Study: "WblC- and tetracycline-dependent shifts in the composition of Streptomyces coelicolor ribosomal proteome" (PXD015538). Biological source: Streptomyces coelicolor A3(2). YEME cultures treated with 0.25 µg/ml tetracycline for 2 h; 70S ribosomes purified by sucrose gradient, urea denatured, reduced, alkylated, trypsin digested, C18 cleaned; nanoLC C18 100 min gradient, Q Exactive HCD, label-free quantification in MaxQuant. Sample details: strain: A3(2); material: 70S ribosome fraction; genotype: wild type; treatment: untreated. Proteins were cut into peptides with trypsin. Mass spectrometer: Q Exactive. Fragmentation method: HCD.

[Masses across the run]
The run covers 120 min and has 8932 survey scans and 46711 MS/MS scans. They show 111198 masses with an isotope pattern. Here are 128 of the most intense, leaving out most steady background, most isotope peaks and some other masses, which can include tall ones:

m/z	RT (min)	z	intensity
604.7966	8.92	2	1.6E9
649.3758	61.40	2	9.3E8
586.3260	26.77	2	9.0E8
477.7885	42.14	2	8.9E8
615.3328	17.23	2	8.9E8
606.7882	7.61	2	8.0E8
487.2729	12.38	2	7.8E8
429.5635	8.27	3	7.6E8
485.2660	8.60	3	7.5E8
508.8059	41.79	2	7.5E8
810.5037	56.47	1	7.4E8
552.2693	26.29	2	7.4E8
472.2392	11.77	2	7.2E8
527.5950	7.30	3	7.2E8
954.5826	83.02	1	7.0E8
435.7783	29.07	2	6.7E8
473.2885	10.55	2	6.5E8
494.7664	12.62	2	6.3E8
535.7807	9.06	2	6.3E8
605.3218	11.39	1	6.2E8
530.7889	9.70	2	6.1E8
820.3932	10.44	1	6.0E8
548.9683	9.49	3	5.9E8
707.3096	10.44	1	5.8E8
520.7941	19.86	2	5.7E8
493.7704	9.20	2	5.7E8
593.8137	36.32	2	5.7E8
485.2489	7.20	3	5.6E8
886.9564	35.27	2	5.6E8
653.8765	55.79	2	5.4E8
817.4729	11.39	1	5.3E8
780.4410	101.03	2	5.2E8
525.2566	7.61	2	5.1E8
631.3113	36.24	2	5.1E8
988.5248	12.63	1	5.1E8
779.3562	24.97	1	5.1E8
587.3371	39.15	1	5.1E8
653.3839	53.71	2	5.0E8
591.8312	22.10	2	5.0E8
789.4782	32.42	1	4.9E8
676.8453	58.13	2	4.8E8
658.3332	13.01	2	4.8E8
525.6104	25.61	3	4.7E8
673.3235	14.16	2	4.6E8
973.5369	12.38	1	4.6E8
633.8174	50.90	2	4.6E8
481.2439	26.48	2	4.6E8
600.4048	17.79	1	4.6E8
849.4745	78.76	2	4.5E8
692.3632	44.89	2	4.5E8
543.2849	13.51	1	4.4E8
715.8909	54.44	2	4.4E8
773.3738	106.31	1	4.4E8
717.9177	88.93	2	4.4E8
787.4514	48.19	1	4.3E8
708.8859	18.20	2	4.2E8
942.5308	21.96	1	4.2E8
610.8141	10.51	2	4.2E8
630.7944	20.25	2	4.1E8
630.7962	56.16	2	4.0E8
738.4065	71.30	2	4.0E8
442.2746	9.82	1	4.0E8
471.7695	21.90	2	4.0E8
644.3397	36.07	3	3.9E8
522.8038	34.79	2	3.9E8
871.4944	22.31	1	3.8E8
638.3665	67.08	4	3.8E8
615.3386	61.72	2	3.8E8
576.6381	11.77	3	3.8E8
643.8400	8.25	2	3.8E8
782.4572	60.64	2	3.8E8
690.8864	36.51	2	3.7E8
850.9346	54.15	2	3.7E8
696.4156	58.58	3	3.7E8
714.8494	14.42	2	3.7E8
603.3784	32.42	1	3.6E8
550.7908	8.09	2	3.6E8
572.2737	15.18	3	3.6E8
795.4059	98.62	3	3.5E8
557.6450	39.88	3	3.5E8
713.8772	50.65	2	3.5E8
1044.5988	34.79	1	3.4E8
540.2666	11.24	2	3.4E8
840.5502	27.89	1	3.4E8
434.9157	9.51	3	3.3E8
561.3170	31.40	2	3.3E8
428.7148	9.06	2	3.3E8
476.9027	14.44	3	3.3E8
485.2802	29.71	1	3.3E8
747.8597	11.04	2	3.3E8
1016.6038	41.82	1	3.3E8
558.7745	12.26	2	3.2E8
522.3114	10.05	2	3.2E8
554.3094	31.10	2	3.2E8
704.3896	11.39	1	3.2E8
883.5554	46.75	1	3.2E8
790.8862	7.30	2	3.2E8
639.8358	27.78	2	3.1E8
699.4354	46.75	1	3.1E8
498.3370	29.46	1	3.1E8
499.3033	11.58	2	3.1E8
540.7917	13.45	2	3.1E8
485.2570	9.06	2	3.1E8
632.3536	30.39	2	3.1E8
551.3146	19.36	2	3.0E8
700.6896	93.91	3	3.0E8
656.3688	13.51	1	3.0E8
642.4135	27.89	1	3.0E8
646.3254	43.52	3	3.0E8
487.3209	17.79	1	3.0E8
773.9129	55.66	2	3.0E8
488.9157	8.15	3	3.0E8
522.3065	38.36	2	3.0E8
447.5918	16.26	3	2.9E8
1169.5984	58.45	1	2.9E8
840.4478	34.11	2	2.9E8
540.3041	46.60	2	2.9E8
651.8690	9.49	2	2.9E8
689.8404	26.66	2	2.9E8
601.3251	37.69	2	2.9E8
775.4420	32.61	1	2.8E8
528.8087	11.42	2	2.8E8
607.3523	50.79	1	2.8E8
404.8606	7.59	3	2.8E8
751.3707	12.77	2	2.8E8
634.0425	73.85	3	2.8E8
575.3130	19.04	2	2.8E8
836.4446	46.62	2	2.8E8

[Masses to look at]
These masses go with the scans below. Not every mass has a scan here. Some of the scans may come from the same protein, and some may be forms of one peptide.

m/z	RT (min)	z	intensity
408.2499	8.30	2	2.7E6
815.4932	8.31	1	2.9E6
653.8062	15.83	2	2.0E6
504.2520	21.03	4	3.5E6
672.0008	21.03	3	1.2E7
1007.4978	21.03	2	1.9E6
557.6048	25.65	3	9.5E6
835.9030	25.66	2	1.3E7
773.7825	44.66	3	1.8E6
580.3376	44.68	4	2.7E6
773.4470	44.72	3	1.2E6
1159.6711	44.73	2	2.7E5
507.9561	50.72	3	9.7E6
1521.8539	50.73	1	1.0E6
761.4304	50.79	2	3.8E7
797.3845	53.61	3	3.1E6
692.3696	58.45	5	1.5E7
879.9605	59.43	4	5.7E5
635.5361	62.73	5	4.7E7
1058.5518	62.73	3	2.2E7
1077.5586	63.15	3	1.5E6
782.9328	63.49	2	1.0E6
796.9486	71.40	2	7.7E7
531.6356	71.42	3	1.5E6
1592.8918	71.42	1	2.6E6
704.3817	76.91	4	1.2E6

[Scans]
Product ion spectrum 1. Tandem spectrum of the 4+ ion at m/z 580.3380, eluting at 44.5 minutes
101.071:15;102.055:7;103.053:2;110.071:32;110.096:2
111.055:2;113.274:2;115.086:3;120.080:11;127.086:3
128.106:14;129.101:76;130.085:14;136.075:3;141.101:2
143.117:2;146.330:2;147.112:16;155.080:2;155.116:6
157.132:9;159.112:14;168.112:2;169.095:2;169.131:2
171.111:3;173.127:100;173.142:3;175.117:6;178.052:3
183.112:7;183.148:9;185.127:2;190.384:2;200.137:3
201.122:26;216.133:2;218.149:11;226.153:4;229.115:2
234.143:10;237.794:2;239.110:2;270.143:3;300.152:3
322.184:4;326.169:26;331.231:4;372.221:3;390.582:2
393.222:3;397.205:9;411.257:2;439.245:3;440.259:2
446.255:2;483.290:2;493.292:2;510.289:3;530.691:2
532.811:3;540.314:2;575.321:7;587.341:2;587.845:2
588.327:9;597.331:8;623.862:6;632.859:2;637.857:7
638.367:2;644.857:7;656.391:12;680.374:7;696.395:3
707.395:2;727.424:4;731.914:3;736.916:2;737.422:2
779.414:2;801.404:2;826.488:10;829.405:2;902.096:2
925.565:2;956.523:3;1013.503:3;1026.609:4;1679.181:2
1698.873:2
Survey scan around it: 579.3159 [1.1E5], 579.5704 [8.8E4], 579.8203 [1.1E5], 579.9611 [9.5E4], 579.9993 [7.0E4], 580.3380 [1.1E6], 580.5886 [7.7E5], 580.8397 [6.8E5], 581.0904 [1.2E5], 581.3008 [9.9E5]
Annotated peaks: y1 147.112; y2 218.149; y3 331.231; y4 446.255; y6 656.391; y7 727.424; y8 826.488; y9 925.565; y10 1026.609; y12^2+ 632.859; b2 201.122; b18^3+ 587.341; y1-H2O 129.101; y1-NH3 130.085; y2-H2O 200.137; y12-H2O^2+ 623.862; b2-H2O 183.112; b3-H2O 270.143; b13-H2O^2+ 637.857; a2 173.127; internal GP-CO 127.086; internal AP-CO 141.101; internal VA-CO 143.117; internal GP 155.080; internal IA-CO 157.132; internal AP 169.095; internal VA 171.111; internal IA 185.127; internal PK 226.153; internal ID 229.115; internal TH 239.110; internal DIA 300.152; internal PID 326.169; internal SVKG 372.221; internal APID 397.205; internal PKGSL 483.290; internal PIDIA 510.289; H immonium 110.071
Putative IDs:
* TVSVKGPKGSLTHTVVAPIDIAK (0.99)

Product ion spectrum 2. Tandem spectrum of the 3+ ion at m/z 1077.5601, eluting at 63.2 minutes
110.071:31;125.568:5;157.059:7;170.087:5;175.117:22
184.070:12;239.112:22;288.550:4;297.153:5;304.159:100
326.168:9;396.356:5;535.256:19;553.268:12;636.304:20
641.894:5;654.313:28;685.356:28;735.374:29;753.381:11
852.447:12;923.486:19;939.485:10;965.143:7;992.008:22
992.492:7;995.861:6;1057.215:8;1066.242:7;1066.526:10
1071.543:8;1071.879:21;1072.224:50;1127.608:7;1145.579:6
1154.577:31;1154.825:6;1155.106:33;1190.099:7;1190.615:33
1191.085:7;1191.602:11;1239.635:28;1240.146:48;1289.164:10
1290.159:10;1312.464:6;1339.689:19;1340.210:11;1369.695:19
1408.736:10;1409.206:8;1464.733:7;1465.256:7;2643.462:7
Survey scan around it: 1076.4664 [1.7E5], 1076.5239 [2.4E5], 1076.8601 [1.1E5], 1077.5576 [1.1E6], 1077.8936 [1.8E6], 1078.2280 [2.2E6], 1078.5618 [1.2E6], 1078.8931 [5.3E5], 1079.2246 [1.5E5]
Annotated peaks: y1 175.117; y2 304.159; y12 1369.695; y12^2+ 685.356; y18^2+ 992.008; y21^2+ 1154.577; y22^2+ 1190.099; y23^2+ 1239.635; y24^2+ 1289.164; y25^2+ 1339.689; b5 553.268; b6 654.313; b7 753.381; b8 852.447; b9 923.486; y21-H2O^2+ 1145.579; b2-H2O 184.070; b3-H2O 297.153; b5-H2O 535.256; b6-H2O 636.304; b7-H2O 735.374; parent-H2O^3+ 1071.543; parent-NH3^3+ 1071.879; internal TH 239.112; internal PID 326.168; H immonium 110.071; y23^2+ iso1 1240.146
Putative IDs:
* [Carbamidomethyl]-GSLTHTVVAPIDIAKGEDGVLNVTRPNDER (0.40)

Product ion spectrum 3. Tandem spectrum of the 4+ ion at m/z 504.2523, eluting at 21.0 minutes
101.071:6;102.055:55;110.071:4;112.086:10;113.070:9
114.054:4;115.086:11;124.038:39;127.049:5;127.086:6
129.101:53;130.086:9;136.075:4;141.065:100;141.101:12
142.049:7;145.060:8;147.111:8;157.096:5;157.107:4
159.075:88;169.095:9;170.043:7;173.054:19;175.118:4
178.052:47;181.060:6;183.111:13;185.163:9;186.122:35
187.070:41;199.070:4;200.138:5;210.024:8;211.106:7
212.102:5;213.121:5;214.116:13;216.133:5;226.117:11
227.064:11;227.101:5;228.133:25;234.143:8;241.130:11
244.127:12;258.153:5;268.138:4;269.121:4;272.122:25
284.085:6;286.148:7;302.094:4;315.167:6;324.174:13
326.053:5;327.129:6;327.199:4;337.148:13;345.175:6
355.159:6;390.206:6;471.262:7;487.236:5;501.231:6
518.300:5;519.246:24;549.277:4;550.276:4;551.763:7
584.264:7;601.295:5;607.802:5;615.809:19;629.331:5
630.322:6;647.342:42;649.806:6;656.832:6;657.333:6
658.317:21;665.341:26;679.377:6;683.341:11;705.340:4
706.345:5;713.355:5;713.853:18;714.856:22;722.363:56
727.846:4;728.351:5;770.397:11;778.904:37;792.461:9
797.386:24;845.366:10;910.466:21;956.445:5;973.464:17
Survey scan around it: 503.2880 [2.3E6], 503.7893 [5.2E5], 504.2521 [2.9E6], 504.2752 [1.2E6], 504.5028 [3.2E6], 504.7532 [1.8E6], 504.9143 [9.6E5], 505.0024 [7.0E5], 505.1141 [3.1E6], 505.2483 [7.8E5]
Annotated peaks: y1 147.111; y2 234.143; y4 518.300; y5 647.342; y5^2+ 324.174; y8 973.464; y8^2+ 487.236; y10^2+ 615.809; y11^2+ 665.341; y12^2+ 722.363; y13^2+ 778.904; b2 187.070; b3 302.094; y1-H2O 129.101; y1-NH3 130.086; y2-H2O 216.133; y3-NH3 345.175; y5-H2O 629.331; y5-H2O^2+ 315.167; y11-NH3^2+ 656.832; y12-H2O^2+ 713.355; y12-NH3^2+ 713.853; y13-NH3^2+ 770.397; b3-H2O 284.085; a2 159.075; internal DGV 272.122; internal PND 327.129; internal VLN 327.199; internal NVTR 471.262; Q immonium 101.071; E immonium 102.055; R-NH3 immonium 112.086; y11-NH3^2+ iso1 657.333
Putative IDs:
* GEDGVLNVTRPNDERQSK (0.99)

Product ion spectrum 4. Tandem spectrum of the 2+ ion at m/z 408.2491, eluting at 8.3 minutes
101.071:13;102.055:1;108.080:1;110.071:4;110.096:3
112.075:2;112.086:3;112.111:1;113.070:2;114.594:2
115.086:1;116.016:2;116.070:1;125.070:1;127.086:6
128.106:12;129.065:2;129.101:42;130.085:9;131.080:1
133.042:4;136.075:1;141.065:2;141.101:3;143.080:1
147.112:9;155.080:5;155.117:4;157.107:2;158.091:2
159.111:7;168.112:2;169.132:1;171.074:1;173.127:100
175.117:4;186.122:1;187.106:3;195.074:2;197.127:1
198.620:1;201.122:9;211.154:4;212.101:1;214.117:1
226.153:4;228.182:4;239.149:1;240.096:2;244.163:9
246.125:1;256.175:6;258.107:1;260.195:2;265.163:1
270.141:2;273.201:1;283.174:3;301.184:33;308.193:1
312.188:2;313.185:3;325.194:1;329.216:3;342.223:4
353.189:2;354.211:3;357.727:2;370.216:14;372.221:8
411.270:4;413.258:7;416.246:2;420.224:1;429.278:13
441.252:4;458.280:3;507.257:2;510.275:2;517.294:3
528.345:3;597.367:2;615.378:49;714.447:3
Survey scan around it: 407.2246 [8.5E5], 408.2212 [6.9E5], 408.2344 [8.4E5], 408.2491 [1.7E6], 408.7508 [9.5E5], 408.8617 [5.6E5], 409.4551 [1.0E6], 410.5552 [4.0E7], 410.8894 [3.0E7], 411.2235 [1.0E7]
Annotated peaks: y1 147.112; y2 244.163; y3 301.184; y4 429.278; y5 528.345; y6 615.378; y6^2+ 308.193; y7 714.447; y7^2+ 357.727; b2 201.122; y1-H2O 129.101; y1-NH3 130.085; y2-H2O 226.153; y3-H2O 283.174; y4-H2O 411.270; y6-H2O 597.367; b3-H2O 270.141; a2 173.127; internal GP-CO 127.086; internal GP 155.080; internal VS-CO 159.111; internal KG 186.122; internal VS 187.106; internal SVKG 372.221
Putative IDs:
* TVSVKGPK (0.99)

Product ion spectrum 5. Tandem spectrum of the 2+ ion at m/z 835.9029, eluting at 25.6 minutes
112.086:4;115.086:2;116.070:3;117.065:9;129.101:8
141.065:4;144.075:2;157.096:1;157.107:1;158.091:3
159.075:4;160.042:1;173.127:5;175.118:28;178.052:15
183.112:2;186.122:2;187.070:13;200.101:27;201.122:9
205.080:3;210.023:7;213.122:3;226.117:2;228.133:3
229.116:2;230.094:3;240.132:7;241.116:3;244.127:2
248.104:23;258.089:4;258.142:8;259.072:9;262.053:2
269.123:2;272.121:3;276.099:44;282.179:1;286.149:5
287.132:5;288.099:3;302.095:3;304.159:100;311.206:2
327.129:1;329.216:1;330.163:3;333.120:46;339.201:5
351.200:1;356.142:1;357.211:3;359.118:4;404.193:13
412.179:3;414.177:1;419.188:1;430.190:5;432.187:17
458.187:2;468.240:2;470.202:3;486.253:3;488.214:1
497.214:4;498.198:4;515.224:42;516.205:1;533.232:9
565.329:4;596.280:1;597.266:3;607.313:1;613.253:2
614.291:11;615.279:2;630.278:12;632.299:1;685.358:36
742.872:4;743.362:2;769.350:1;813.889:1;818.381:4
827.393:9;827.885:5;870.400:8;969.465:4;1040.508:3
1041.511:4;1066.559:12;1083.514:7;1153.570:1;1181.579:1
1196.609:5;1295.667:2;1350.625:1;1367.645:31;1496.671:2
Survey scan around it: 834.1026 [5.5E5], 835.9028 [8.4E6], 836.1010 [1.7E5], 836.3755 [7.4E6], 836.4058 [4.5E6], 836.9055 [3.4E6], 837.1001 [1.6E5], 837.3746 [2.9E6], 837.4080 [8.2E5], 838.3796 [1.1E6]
Relative to scan 3, the neutral mass is about 343.19 Da lighter. The peaks in common include that scan's b2 and b3. Moved by the same mass, divided by the ion's charge: that scan's y4 to 175.118 (y1 here), y5 to 304.159 (y2 here), y8 to 630.278 (y5 here), y13^2+ to 607.313 (y10^2+ here).
Annotated peaks: y1 175.118; y2 304.159; y3 419.188; y4 533.232; y5 630.278; y10^2+ 607.313; y12^2+ 685.358; y13^2+ 742.872; b2 187.070; b3 302.095; b4 359.118; b5 458.187; b13 1367.645; y1-H2O 157.107; y1-NH3 158.091; y2-H2O 286.149; y2-NH3 287.132; y4-NH3 516.205; y5-NH3 613.253; y6-NH3 769.350; y7-NH3 870.400; y8-NH3 969.465; y9-NH3 1083.514; y11-NH3 1295.667; b13-NH3 1350.625; a2 159.075; a5 430.190; parent-NH3^2+ 827.393; internal GV-CO 129.101; internal GV 157.096; internal VT-CO 173.127; internal VT-H2O 183.112; internal VT 201.122; internal LN 228.133; internal DGV 272.121; internal PND 327.129; R-NH3 immonium 112.086
Putative IDs:
* GEDGVLNVTRPNDER (0.99)

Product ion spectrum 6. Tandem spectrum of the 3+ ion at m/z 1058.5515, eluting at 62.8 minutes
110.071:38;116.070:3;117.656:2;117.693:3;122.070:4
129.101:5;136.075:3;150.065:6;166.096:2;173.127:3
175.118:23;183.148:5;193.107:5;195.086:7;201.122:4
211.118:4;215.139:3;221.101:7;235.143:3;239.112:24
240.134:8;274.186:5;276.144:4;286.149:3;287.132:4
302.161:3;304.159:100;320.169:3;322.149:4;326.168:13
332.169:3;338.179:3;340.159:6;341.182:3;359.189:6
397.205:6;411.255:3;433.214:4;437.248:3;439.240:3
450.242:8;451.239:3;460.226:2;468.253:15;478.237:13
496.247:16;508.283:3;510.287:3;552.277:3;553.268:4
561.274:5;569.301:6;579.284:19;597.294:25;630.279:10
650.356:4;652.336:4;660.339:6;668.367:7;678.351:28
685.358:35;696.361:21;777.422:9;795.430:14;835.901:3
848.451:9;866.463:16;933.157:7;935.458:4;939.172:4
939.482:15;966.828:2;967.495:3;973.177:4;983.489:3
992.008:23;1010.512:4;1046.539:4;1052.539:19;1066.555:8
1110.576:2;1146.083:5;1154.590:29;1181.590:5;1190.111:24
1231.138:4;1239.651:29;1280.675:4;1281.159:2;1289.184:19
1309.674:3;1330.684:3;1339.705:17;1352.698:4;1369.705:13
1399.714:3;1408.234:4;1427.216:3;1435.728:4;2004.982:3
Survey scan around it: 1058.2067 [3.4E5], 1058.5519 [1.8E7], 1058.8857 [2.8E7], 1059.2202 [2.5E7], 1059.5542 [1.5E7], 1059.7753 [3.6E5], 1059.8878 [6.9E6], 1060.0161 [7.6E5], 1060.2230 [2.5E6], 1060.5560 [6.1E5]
Against scan 5, this peptide measures about 1502.84 Da heavier. Recurring here: that scan's y1, y2, y5 and y12^2+.
Annotated peaks: y1 175.118; y2 304.159; y5 630.279; y12 1369.705; y12^2+ 685.358; y15^2+ 835.901; y17^2+ 935.458; y18^2+ 992.008; y21^2+ 1154.590; y22^2+ 1190.111; y23^2+ 1239.651; y24^2+ 1289.184; y25^2+ 1339.705; y26^2+ 1408.234; b4 359.189; b5 496.247; b6 597.294; b7 696.361; b8 795.430; b9 866.463; y2-H2O 286.149; y2-NH3 287.132; y18-NH3^2+ 983.489; y21-NH3^2+ 1146.083; y22-NH3^2+ 1181.590; y23-NH3^2+ 1231.138; y25-H2O^2+ 1330.684; y26-NH3^2+ 1399.714; b3-H2O 240.134; b4-H2O 341.182; b5-H2O 478.237; b6-H2O 579.284; b7-H2O 678.351; b8-H2O 777.422; b9-H2O 848.451; a5 468.253; a6 569.301; a7 668.367; parent-H2O^3+ 1052.539; internal SL-CO 173.127; internal SL 201.122; internal TH-CO 211.118; internal LT 215.139; internal TH-H2O 221.101; internal TH 239.112; internal HTV-H2O 320.169; internal THT-H2O 322.149; internal PID 326.168; internal HTV 338.179; internal THT 340.159; internal APID 397.205; internal HTVV 437.248; internal PIDIA 510.287; H immonium 110.071
Putative IDs:
* GSLTHTVVAPIDIAKGEDGVLNVTRPNDER (0.90)

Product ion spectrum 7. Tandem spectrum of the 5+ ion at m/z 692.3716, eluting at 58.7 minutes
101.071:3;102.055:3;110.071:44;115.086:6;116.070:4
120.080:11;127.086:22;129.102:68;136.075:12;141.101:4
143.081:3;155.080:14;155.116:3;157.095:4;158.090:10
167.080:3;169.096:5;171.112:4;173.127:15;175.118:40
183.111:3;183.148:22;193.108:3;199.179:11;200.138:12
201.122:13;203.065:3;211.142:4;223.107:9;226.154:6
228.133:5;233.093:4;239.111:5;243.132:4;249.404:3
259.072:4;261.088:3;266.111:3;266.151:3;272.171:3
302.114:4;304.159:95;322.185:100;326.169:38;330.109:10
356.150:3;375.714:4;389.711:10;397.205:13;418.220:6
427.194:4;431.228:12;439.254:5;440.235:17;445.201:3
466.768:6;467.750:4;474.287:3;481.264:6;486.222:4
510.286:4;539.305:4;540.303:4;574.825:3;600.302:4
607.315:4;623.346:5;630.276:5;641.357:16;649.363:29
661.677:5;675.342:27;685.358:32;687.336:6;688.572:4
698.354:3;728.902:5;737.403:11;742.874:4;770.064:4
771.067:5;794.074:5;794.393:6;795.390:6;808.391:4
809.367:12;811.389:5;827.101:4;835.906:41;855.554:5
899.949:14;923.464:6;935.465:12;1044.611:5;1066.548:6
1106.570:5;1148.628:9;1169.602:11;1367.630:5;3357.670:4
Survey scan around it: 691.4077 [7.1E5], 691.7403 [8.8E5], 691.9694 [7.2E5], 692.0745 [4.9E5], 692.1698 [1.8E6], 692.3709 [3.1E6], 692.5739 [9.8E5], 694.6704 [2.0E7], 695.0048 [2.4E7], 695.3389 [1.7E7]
Annotated peaks: y1 175.118; y2 304.159; y5 630.276; y10^2+ 607.315; y12^2+ 685.358; y13^2+ 742.874; y15^2+ 835.906; y16^2+ 899.949; y16^3+ 600.302; y17^2+ 935.465; y18^3+ 661.677; y21^3+ 770.064; b2 155.080; b7 641.357; b8^2+ 389.711; b9^2+ 440.235; b11^2+ 539.305; b12 1148.628; b12^2+ 574.825; b13^2+ 623.346; b15^2+ 737.403; y1-NH3 158.090; b3-NH3 266.151; b4-H2O 322.185; b9-H2O^2+ 431.228; a2 127.086; internal GV-CO 129.102; internal AP-CO 141.101; internal GV 157.095; internal AP 169.096; internal VA 171.112; internal SL-CO 173.127; internal SL-H2O 183.111; internal PI-CO 183.148; internal AK 200.138; internal SL 201.122; internal PI 211.142; internal PK 226.154; internal LN 228.133; internal TH 239.111; internal PID 326.169; internal APID 397.205; internal PIDI 439.254; internal PIDIA 510.286; E immonium 102.055; H immonium 110.071
Putative IDs:
* GPKGSLTHTVVAPIDIAKGEDGVLNVTRPNDER picked at isotope +2 (0.99)

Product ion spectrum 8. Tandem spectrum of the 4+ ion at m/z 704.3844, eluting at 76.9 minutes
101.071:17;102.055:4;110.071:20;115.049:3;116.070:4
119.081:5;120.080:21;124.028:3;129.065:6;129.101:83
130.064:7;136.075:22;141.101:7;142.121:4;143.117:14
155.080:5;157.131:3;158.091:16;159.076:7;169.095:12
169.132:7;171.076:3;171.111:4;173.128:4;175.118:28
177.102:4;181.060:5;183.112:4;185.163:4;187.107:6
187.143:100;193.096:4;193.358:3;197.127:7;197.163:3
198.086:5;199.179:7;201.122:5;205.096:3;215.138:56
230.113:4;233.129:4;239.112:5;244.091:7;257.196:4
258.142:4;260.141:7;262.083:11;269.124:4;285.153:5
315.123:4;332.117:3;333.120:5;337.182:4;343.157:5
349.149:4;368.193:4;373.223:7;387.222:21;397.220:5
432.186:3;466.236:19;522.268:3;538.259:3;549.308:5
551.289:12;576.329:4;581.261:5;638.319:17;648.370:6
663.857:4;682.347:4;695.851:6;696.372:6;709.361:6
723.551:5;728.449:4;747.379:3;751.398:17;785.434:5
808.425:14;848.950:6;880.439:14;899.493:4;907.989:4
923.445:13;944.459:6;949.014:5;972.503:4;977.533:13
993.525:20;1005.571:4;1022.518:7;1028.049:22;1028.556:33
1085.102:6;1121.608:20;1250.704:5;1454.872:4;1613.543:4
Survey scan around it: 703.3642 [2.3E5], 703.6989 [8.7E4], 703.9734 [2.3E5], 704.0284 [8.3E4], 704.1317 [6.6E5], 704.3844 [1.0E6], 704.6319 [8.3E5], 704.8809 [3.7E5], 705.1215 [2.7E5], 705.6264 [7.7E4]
Annotated peaks: y1 175.118; y5 551.289; y6 638.319; y7 751.398; y8 880.439; y9 993.525; y10 1121.608; y15^2+ 848.950; y16^2+ 899.493; y17^2+ 949.014; y18^2+ 977.533; y19^2+ 1028.049; b2 215.138; y1-NH3 158.091; b2-H2O 197.127; a2 187.143; internal TGV 258.142; internal VAN 285.153; internal ANM[Oxidation] 333.120; internal QGY 349.149; internal VANM[Oxidation] 432.186; Q immonium 101.071; E immonium 102.055; Y immonium 136.075; y19^2+ iso1 1028.556
Putative IDs:
* TLVANM[Oxidation]ITGVTQGYVKKLEISGVGYR picked at isotope +1 (0.90)

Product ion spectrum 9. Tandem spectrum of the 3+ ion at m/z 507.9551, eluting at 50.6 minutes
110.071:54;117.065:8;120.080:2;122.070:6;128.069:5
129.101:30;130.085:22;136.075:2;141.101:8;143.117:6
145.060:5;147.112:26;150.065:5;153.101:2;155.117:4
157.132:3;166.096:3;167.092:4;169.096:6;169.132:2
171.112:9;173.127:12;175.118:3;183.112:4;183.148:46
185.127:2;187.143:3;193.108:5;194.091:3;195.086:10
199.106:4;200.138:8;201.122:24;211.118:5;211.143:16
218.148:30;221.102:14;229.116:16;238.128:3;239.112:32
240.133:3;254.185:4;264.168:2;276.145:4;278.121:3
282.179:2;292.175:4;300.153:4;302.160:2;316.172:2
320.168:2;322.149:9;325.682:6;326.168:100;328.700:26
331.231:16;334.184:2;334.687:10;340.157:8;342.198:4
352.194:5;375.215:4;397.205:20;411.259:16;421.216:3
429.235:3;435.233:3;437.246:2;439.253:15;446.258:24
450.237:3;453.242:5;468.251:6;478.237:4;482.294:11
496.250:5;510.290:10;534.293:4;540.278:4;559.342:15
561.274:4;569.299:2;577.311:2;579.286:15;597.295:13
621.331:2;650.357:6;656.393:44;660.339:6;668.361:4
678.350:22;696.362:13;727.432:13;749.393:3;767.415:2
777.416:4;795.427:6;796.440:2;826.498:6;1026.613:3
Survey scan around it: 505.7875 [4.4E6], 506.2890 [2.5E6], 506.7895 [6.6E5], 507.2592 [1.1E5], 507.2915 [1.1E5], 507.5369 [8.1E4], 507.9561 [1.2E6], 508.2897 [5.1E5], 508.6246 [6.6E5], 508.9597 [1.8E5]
Against scan 1, this peptide measures about 796.48 Da lighter. Recurring here: scan 1's y1, y2, y3, y4, y6, y7, y8 and y10.
Annotated peaks: y1 147.112; y2 218.148; y3 331.231; y4 446.258; y5 559.342; y6 656.393; y6^2+ 328.700; y7 727.432; y8 826.498; y10 1026.613; b2 145.060; b5 496.250; b6 597.295; b7 696.362; b8 795.427; y1-H2O 129.101; y1-NH3 130.085; y2-H2O 200.138; y2-NH3 201.122; y4-NH3 429.235; b3-H2O 240.133; b5-H2O 478.237; b6-H2O 579.286; b7-H2O 678.350; b8-H2O 777.416; a2 117.065; a5 468.251; a6 569.299; internal AP-CO 141.101; internal VA-CO 143.117; internal IA-CO 157.132; internal AP 169.096; internal VA 171.112; internal PI-CO 183.148; internal IA 185.127; internal TH-CO 211.118; internal PI 211.143; internal TH-H2O 221.102; internal ID 229.116; internal TH 239.112; internal API 282.179; internal DIA 300.153; internal THT-H2O 322.149; internal PID 326.168; internal LTH-H2O 334.184; internal THT 340.157; internal IDI 342.198; internal LTH 352.194; internal APID 397.205; internal HTVV 437.246; internal PIDI 439.253; internal LTHT 453.242; internal PIDIA 510.290; H immonium 110.071
Putative IDs:
* GSLTHTVVAPIDIAK (0.99)

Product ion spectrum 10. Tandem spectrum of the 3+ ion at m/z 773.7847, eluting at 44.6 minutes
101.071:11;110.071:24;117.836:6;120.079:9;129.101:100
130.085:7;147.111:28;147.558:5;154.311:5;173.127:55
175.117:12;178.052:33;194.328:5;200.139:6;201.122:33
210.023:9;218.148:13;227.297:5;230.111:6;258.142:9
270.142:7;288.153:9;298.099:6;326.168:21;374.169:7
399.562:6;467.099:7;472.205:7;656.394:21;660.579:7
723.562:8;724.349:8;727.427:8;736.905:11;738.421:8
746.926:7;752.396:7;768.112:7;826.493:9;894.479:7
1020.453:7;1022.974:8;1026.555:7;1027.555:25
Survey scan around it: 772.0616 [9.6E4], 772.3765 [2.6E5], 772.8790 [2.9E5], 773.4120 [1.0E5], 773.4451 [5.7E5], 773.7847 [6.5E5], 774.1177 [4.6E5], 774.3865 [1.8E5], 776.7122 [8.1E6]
Annotated peaks: y1 147.111; y2 218.148; y6 656.394; y7 727.427; y8 826.493; b2 201.122; b3 288.153; b15^2+ 746.926; y1-H2O 129.101; y1-NH3 130.085; y2-H2O 200.139; b3-H2O 270.142; a2 173.127; internal GSL 258.142; internal PID 326.168; H immonium 110.071
Putative IDs:
* TVSVKGPKGSLTHTVVAPIDIAK picked at isotope +1 (0.90)

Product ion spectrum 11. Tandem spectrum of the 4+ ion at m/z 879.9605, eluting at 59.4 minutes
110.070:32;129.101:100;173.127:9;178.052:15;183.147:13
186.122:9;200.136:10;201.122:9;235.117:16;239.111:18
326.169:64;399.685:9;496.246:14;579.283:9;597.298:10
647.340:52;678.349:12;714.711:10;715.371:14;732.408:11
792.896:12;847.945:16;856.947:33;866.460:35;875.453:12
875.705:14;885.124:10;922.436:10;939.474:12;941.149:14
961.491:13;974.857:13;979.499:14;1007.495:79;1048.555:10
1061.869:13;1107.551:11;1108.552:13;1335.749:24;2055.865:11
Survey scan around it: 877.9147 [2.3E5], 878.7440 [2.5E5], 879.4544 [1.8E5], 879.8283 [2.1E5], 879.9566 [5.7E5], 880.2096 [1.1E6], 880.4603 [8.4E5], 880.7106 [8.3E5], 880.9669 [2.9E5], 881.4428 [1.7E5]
Against scan 6, this peptide measures about 343.18 Da heavier. Recurring here: that scan's b5, b6 and b9. Moved by the same mass, divided by the ion's charge: scan 6's y2 to 647.340 (y5 here), y12^2+ to 856.947 (y15^2+ here), y15^2+ to 1007.495 (y18^2+ here).
Annotated peaks: y5 647.340; y15^2+ 856.947; y18^2+ 1007.495; y19^3+ 714.711; y26^3+ 941.149; b5 496.246; b6 597.298; b9 866.460; y1-H2O 129.101; y15-H2O^2+ 847.945; b6-H2O 579.283; b7-H2O 678.349; parent-H2O^4+ 875.453; parent-NH3^4+ 875.705; internal SL-CO 173.127; internal KG 186.122; internal AK 200.136; internal SL 201.122; internal TH 239.111; internal PID 326.169; H immonium 110.070
Putative IDs:
* GSLTHTVVAPIDIAKGEDGVLNVTRPNDERQSK (0.90)

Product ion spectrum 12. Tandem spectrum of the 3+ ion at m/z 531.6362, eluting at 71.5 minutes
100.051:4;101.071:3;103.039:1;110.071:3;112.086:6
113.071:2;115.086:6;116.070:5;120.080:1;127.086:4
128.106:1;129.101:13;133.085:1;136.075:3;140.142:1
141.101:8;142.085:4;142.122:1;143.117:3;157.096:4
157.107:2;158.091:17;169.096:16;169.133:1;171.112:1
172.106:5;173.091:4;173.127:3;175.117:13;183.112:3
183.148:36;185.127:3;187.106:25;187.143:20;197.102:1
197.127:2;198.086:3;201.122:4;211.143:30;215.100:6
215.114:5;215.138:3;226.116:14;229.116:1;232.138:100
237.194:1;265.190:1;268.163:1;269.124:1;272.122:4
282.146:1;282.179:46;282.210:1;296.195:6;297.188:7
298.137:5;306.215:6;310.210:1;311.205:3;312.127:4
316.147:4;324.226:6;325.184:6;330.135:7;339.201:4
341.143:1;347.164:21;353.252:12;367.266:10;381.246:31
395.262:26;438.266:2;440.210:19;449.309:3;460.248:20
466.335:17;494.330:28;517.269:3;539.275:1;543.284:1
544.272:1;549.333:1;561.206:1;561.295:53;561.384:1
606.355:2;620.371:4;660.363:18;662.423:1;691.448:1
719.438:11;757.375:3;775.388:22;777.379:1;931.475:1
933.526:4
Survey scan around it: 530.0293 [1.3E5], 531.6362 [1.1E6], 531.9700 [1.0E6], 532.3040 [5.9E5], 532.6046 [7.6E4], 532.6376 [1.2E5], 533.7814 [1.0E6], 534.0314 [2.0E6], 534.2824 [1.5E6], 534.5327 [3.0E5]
Annotated peaks: y1 175.117; y2 232.138; y3 347.164; y4 460.248; y5 561.295; y6 660.363; y7 775.388; y9 931.475; b2 211.143; b3 324.226; b4 395.262; b5 494.330; b7 662.423; b8 719.438; b10 933.526; y1-H2O 157.107; y1-NH3 158.091; y2-NH3 215.114; y3-NH3 330.135; y5-H2O 543.284; y5-NH3 544.272; y7-H2O 757.375; b3-H2O 306.215; a2 183.148; a4 367.266; a5 466.335; a8 691.448; internal GV-CO 129.101; internal PA-CO 141.101; internal AV-CO 143.117; internal GV 157.096; internal PA 169.096; internal VP-CO 169.133; internal AV 171.112; internal VT-CO 173.127; internal VT-H2O 183.112; internal IA 185.127; internal VD-CO 187.106; internal TI-CO 187.143; internal VP 197.127; internal VT 201.122; internal VD 215.100; internal TI 215.138; internal PAG 226.116; internal ID 229.116; internal AVP 268.163; internal GVD 272.122; internal PIA 282.179; internal DVT-H2O 298.137; internal DVT 316.147; internal VPAG 325.184; internal AVPA 339.201; internal PIAV 381.246; internal PAGVD 440.210; internal PAGVDV 539.275; internal PIAVPA 549.333; R-NH3 immonium 112.086
Putative IDs:
* LPIAVPAGVDVTIDGR (0.99)

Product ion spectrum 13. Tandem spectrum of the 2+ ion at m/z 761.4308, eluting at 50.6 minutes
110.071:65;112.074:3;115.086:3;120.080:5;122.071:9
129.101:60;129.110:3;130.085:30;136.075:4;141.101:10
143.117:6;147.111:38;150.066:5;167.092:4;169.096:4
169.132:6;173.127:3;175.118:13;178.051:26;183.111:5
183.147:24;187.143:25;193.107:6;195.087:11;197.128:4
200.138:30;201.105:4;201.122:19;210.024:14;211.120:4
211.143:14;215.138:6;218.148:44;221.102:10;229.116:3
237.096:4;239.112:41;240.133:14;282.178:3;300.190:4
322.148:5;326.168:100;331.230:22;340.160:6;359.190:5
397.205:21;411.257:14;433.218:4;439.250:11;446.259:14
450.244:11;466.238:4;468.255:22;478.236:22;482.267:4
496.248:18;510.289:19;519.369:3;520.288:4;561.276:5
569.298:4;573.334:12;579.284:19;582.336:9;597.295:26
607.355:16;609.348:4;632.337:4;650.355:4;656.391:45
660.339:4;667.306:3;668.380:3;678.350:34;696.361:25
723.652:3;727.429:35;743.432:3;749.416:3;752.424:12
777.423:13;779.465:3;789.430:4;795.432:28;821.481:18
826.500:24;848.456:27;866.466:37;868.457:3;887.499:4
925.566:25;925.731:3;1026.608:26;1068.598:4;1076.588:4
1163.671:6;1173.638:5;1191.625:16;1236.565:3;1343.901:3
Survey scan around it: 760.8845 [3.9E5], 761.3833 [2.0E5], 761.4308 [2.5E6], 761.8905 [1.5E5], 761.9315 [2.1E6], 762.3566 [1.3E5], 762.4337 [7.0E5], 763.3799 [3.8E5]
Same neutral mass as scan 9, in a different charge state and at about the same time. Shared peaks include scan 9's y1, y2, y3, y4, y6, y7, y8 and y10.
Annotated peaks: y1 147.111; y2 218.148; y3 331.230; y4 446.259; y6 656.391; y7 727.429; y8 826.500; y9 925.566; y10 1026.608; y11 1163.671; y11^2+ 582.336; b4 359.190; b5 496.248; b6 597.295; b7 696.361; b8 795.432; b9 866.466; b10^2+ 482.267; b12 1191.625; y1-H2O 129.101; y1-NH3 130.085; y2-H2O 200.138; y2-NH3 201.122; y11-H2O^2+ 573.334; b3-H2O 240.133; b5-H2O 478.236; b6-H2O 579.284; b7-H2O 678.350; b8-H2O 777.423; b9-H2O 848.456; a5 468.255; a6 569.298; parent-H2O^2+ 752.424; internal AP-CO 141.101; internal AP 169.096; internal PI-CO 183.147; internal LT-CO 187.143; internal LT-H2O 197.128; internal PI 211.143; internal LT 215.138; internal TH-H2O 221.102; internal ID 229.116; internal TH 239.112; internal API 282.178; internal TVV 300.190; internal THT-H2O 322.148; internal PID 326.168; internal THT 340.160; internal APID 397.205; internal PIDI 439.250; internal PIDIA 510.289; H immonium 110.071
Putative IDs:
* GSLTHTVVAPIDIAK (0.99)

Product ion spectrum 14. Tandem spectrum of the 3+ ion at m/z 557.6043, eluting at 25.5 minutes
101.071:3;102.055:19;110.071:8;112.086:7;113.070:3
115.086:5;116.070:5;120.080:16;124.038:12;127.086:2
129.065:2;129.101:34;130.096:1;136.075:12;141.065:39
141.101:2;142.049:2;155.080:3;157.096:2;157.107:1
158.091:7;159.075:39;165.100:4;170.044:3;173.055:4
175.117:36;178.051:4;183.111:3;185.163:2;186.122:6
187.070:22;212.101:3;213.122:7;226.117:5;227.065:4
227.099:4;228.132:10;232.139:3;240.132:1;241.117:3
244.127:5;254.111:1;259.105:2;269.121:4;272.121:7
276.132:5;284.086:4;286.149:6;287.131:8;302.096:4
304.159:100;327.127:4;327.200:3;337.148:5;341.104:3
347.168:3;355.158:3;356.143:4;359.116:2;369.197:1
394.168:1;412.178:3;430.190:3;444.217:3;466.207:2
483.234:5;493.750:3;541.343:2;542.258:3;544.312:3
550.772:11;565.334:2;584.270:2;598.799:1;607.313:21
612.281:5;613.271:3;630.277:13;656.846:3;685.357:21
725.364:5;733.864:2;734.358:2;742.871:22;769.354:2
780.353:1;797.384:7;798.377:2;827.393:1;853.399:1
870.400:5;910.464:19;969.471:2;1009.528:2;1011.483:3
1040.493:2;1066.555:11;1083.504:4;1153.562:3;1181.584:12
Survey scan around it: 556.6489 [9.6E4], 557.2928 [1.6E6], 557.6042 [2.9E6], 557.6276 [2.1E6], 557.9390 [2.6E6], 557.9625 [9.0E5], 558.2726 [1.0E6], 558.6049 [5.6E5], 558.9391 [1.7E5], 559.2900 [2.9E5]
Same neutral mass as scan 5, at another charge and at about the same time. Recurring here: scan 5's b3, b4, y1, y2, y5, y10^2+, y12^2+ and y13^2+.
Annotated peaks: y1 175.117; y2 304.159; y5 630.277; y7^2+ 444.217; y8^2+ 493.750; y9^2+ 550.772; y10^2+ 607.313; y11^2+ 656.846; y12^2+ 685.357; y13^2+ 742.871; b2 187.070; b3 302.096; b4 359.116; y1-H2O 157.107; y1-NH3 158.091; y2-H2O 286.149; y2-NH3 287.131; y6-NH3 769.354; y7-NH3 870.400; y8-NH3 969.471; y9-NH3 1083.504; y9-NH3^2+ 542.258; y10-NH3^2+ 598.799; y13-H2O^2+ 733.864; y13-NH3^2+ 734.358; b3-H2O 284.086; b4-H2O 341.104; a2 159.075; internal GV-CO 129.101; internal GV 157.096; internal DG 173.055; internal PN 212.101; internal LN 228.132; internal DGV 272.121; internal PND 327.127; internal VLN 327.200; E immonium 102.055; R-NH3 immonium 112.086
Putative IDs:
* GEDGVLNVTRPNDER (0.99)

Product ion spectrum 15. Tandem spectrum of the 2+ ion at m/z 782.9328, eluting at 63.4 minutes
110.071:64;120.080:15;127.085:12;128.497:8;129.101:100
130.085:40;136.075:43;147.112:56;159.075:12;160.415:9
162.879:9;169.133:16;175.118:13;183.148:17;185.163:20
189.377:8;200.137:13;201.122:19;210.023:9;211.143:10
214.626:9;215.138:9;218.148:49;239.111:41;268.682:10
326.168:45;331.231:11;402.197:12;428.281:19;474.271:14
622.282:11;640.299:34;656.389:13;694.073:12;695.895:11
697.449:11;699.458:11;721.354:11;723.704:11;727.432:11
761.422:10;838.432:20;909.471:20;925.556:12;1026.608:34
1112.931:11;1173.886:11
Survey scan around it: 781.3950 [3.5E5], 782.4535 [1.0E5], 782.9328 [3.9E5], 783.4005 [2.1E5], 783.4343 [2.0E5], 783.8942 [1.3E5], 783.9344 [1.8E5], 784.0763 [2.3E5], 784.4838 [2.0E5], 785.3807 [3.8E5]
Compared with scan 13, the neutral mass is about 43.00 Da heavier. The peaks in common include scan 13's y1, y2, y3, y6, y7, y9 and y10. Shifted by that mass: scan 13's b4 to 402.197, b6 to 640.299, b8 to 838.432, b9 to 909.471.
Annotated peaks: y1 147.112; y2 218.148; y3 331.231; y6 656.389; y7 727.432; y9 925.556; y10 1026.608; b4 402.197; b6 640.299; b8 838.432; b9 909.471; y1-H2O 129.101; y1-NH3 130.085; y2-H2O 200.137; y2-NH3 201.122; b6-H2O 622.282; b7-H2O 721.354; internal PI-CO 183.148; internal PI 211.143; internal LT 215.138; internal TH 239.111; internal PID 326.168; H immonium 110.071
Putative IDs:
* [Carbamyl]-GSLTHTVVAPIDIAK (0.80)

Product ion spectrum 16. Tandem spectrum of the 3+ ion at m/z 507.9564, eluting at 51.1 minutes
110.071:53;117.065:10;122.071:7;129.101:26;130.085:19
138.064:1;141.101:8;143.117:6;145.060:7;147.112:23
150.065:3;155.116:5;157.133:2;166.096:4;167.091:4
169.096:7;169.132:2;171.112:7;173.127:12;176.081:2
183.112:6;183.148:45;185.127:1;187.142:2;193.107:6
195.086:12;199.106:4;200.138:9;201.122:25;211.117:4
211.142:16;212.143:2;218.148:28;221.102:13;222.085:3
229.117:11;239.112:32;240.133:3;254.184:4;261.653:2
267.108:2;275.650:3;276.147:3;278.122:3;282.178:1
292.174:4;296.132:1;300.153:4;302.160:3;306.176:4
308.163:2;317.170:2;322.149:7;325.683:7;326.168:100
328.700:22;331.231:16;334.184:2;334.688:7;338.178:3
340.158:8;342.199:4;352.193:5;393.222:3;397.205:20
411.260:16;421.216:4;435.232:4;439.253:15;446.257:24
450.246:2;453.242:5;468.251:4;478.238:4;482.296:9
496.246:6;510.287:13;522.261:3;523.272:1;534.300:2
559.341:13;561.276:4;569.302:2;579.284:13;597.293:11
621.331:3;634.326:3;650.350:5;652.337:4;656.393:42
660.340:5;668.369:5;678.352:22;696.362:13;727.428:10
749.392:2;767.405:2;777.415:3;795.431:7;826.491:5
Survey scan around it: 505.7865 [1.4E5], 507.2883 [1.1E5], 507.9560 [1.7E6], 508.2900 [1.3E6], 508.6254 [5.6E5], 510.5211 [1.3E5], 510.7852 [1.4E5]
The same neutral mass as scan 13, in a different charge state. Recurring here: scan 13's b8, y1, y2, y3, y4, y6, y7 and y8.
Annotated peaks: y1 147.112; y2 218.148; y3 331.231; y4 446.257; y5 559.341; y6 656.393; y6^2+ 328.700; y7 727.428; y8 826.491; b2 145.060; b5 496.246; b6 597.293; b7 696.362; b8 795.431; y1-H2O 129.101; y1-NH3 130.085; y2-H2O 200.138; y2-NH3 201.122; b3-H2O 240.133; b5-H2O 478.238; b6-H2O 579.284; b7-H2O 678.352; b8-H2O 777.415; a2 117.065; a5 468.251; a6 569.302; a7 668.369; internal API 282.178; internal DIA 300.153; internal THT-H2O 322.149; internal PID 326.168; internal LTH-H2O 334.184; internal HTV 338.178; internal THT 340.158; internal IDI 342.199; internal LTH 352.193; internal APID 397.205; internal PIDI 439.253; internal LTHT 453.242; internal PIDIA 510.287; H immonium 110.071
Putative IDs:
* GSLTHTVVAPIDIAK (0.99)

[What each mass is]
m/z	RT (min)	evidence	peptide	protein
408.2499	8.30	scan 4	TVSVKGPK	rplF
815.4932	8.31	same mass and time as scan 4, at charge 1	TVSVKGPK	rplF
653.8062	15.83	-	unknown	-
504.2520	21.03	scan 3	GEDGVLNVTRPNDERQSK	rplF
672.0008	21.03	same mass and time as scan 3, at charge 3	GEDGVLNVTRPNDERQSK	rplF
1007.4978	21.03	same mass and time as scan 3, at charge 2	GEDGVLNVTRPNDERQSK	rplF
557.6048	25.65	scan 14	GEDGVLNVTRPNDER	rplF
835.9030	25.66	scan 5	GEDGVLNVTRPNDER	rplF
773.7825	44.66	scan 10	TVSVKGPKGSLTHTVVAPIDIAK picked at isotope +1	rplF
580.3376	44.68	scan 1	TVSVKGPKGSLTHTVVAPIDIAK	rplF
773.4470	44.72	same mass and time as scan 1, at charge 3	TVSVKGPKGSLTHTVVAPIDIAK	rplF
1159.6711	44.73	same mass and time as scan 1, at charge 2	TVSVKGPKGSLTHTVVAPIDIAK	rplF
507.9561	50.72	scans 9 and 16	GSLTHTVVAPIDIAK	rplF
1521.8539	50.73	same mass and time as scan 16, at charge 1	GSLTHTVVAPIDIAK	rplF
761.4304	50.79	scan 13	GSLTHTVVAPIDIAK	rplF
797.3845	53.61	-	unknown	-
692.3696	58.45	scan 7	GPKGSLTHTVVAPIDIAKGEDGVLNVTRPNDER picked at isotope +2	rplF
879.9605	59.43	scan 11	GSLTHTVVAPIDIAKGEDGVLNVTRPNDERQSK	rplF
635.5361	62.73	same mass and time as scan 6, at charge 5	GSLTHTVVAPIDIAKGEDGVLNVTRPNDER	rplF
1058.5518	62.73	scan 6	GSLTHTVVAPIDIAKGEDGVLNVTRPNDER	rplF
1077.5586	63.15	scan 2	[Carbamidomethyl]-GSLTHTVVAPIDIAKGEDGVLNVTRPNDER (only a guess)	rplF, if the peptide is right
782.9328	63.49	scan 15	[Carbamyl]-GSLTHTVVAPIDIAK (uncertain)	rplF, if the peptide is right
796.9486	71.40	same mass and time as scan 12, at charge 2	LPIAVPAGVDVTIDGR	rplF
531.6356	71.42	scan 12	LPIAVPAGVDVTIDGR	rplF
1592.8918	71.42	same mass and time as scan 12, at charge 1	LPIAVPAGVDVTIDGR	rplF
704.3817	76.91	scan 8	TLVANM[Oxidation]ITGVTQGYVKKLEISGVGYR picked at isotope +1	rplF

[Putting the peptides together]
- Scans 1, 3, 4, 5, 6, 7, 8, 9, 10, 11, 12, 13, 14 and 16: 10 peptides of Large ribosomal subunit protein uL6 (rplF, P46786). These scans cover residues 7-63 and 71-96 of its 179 residues. Scans 2 and 15 may belong here too.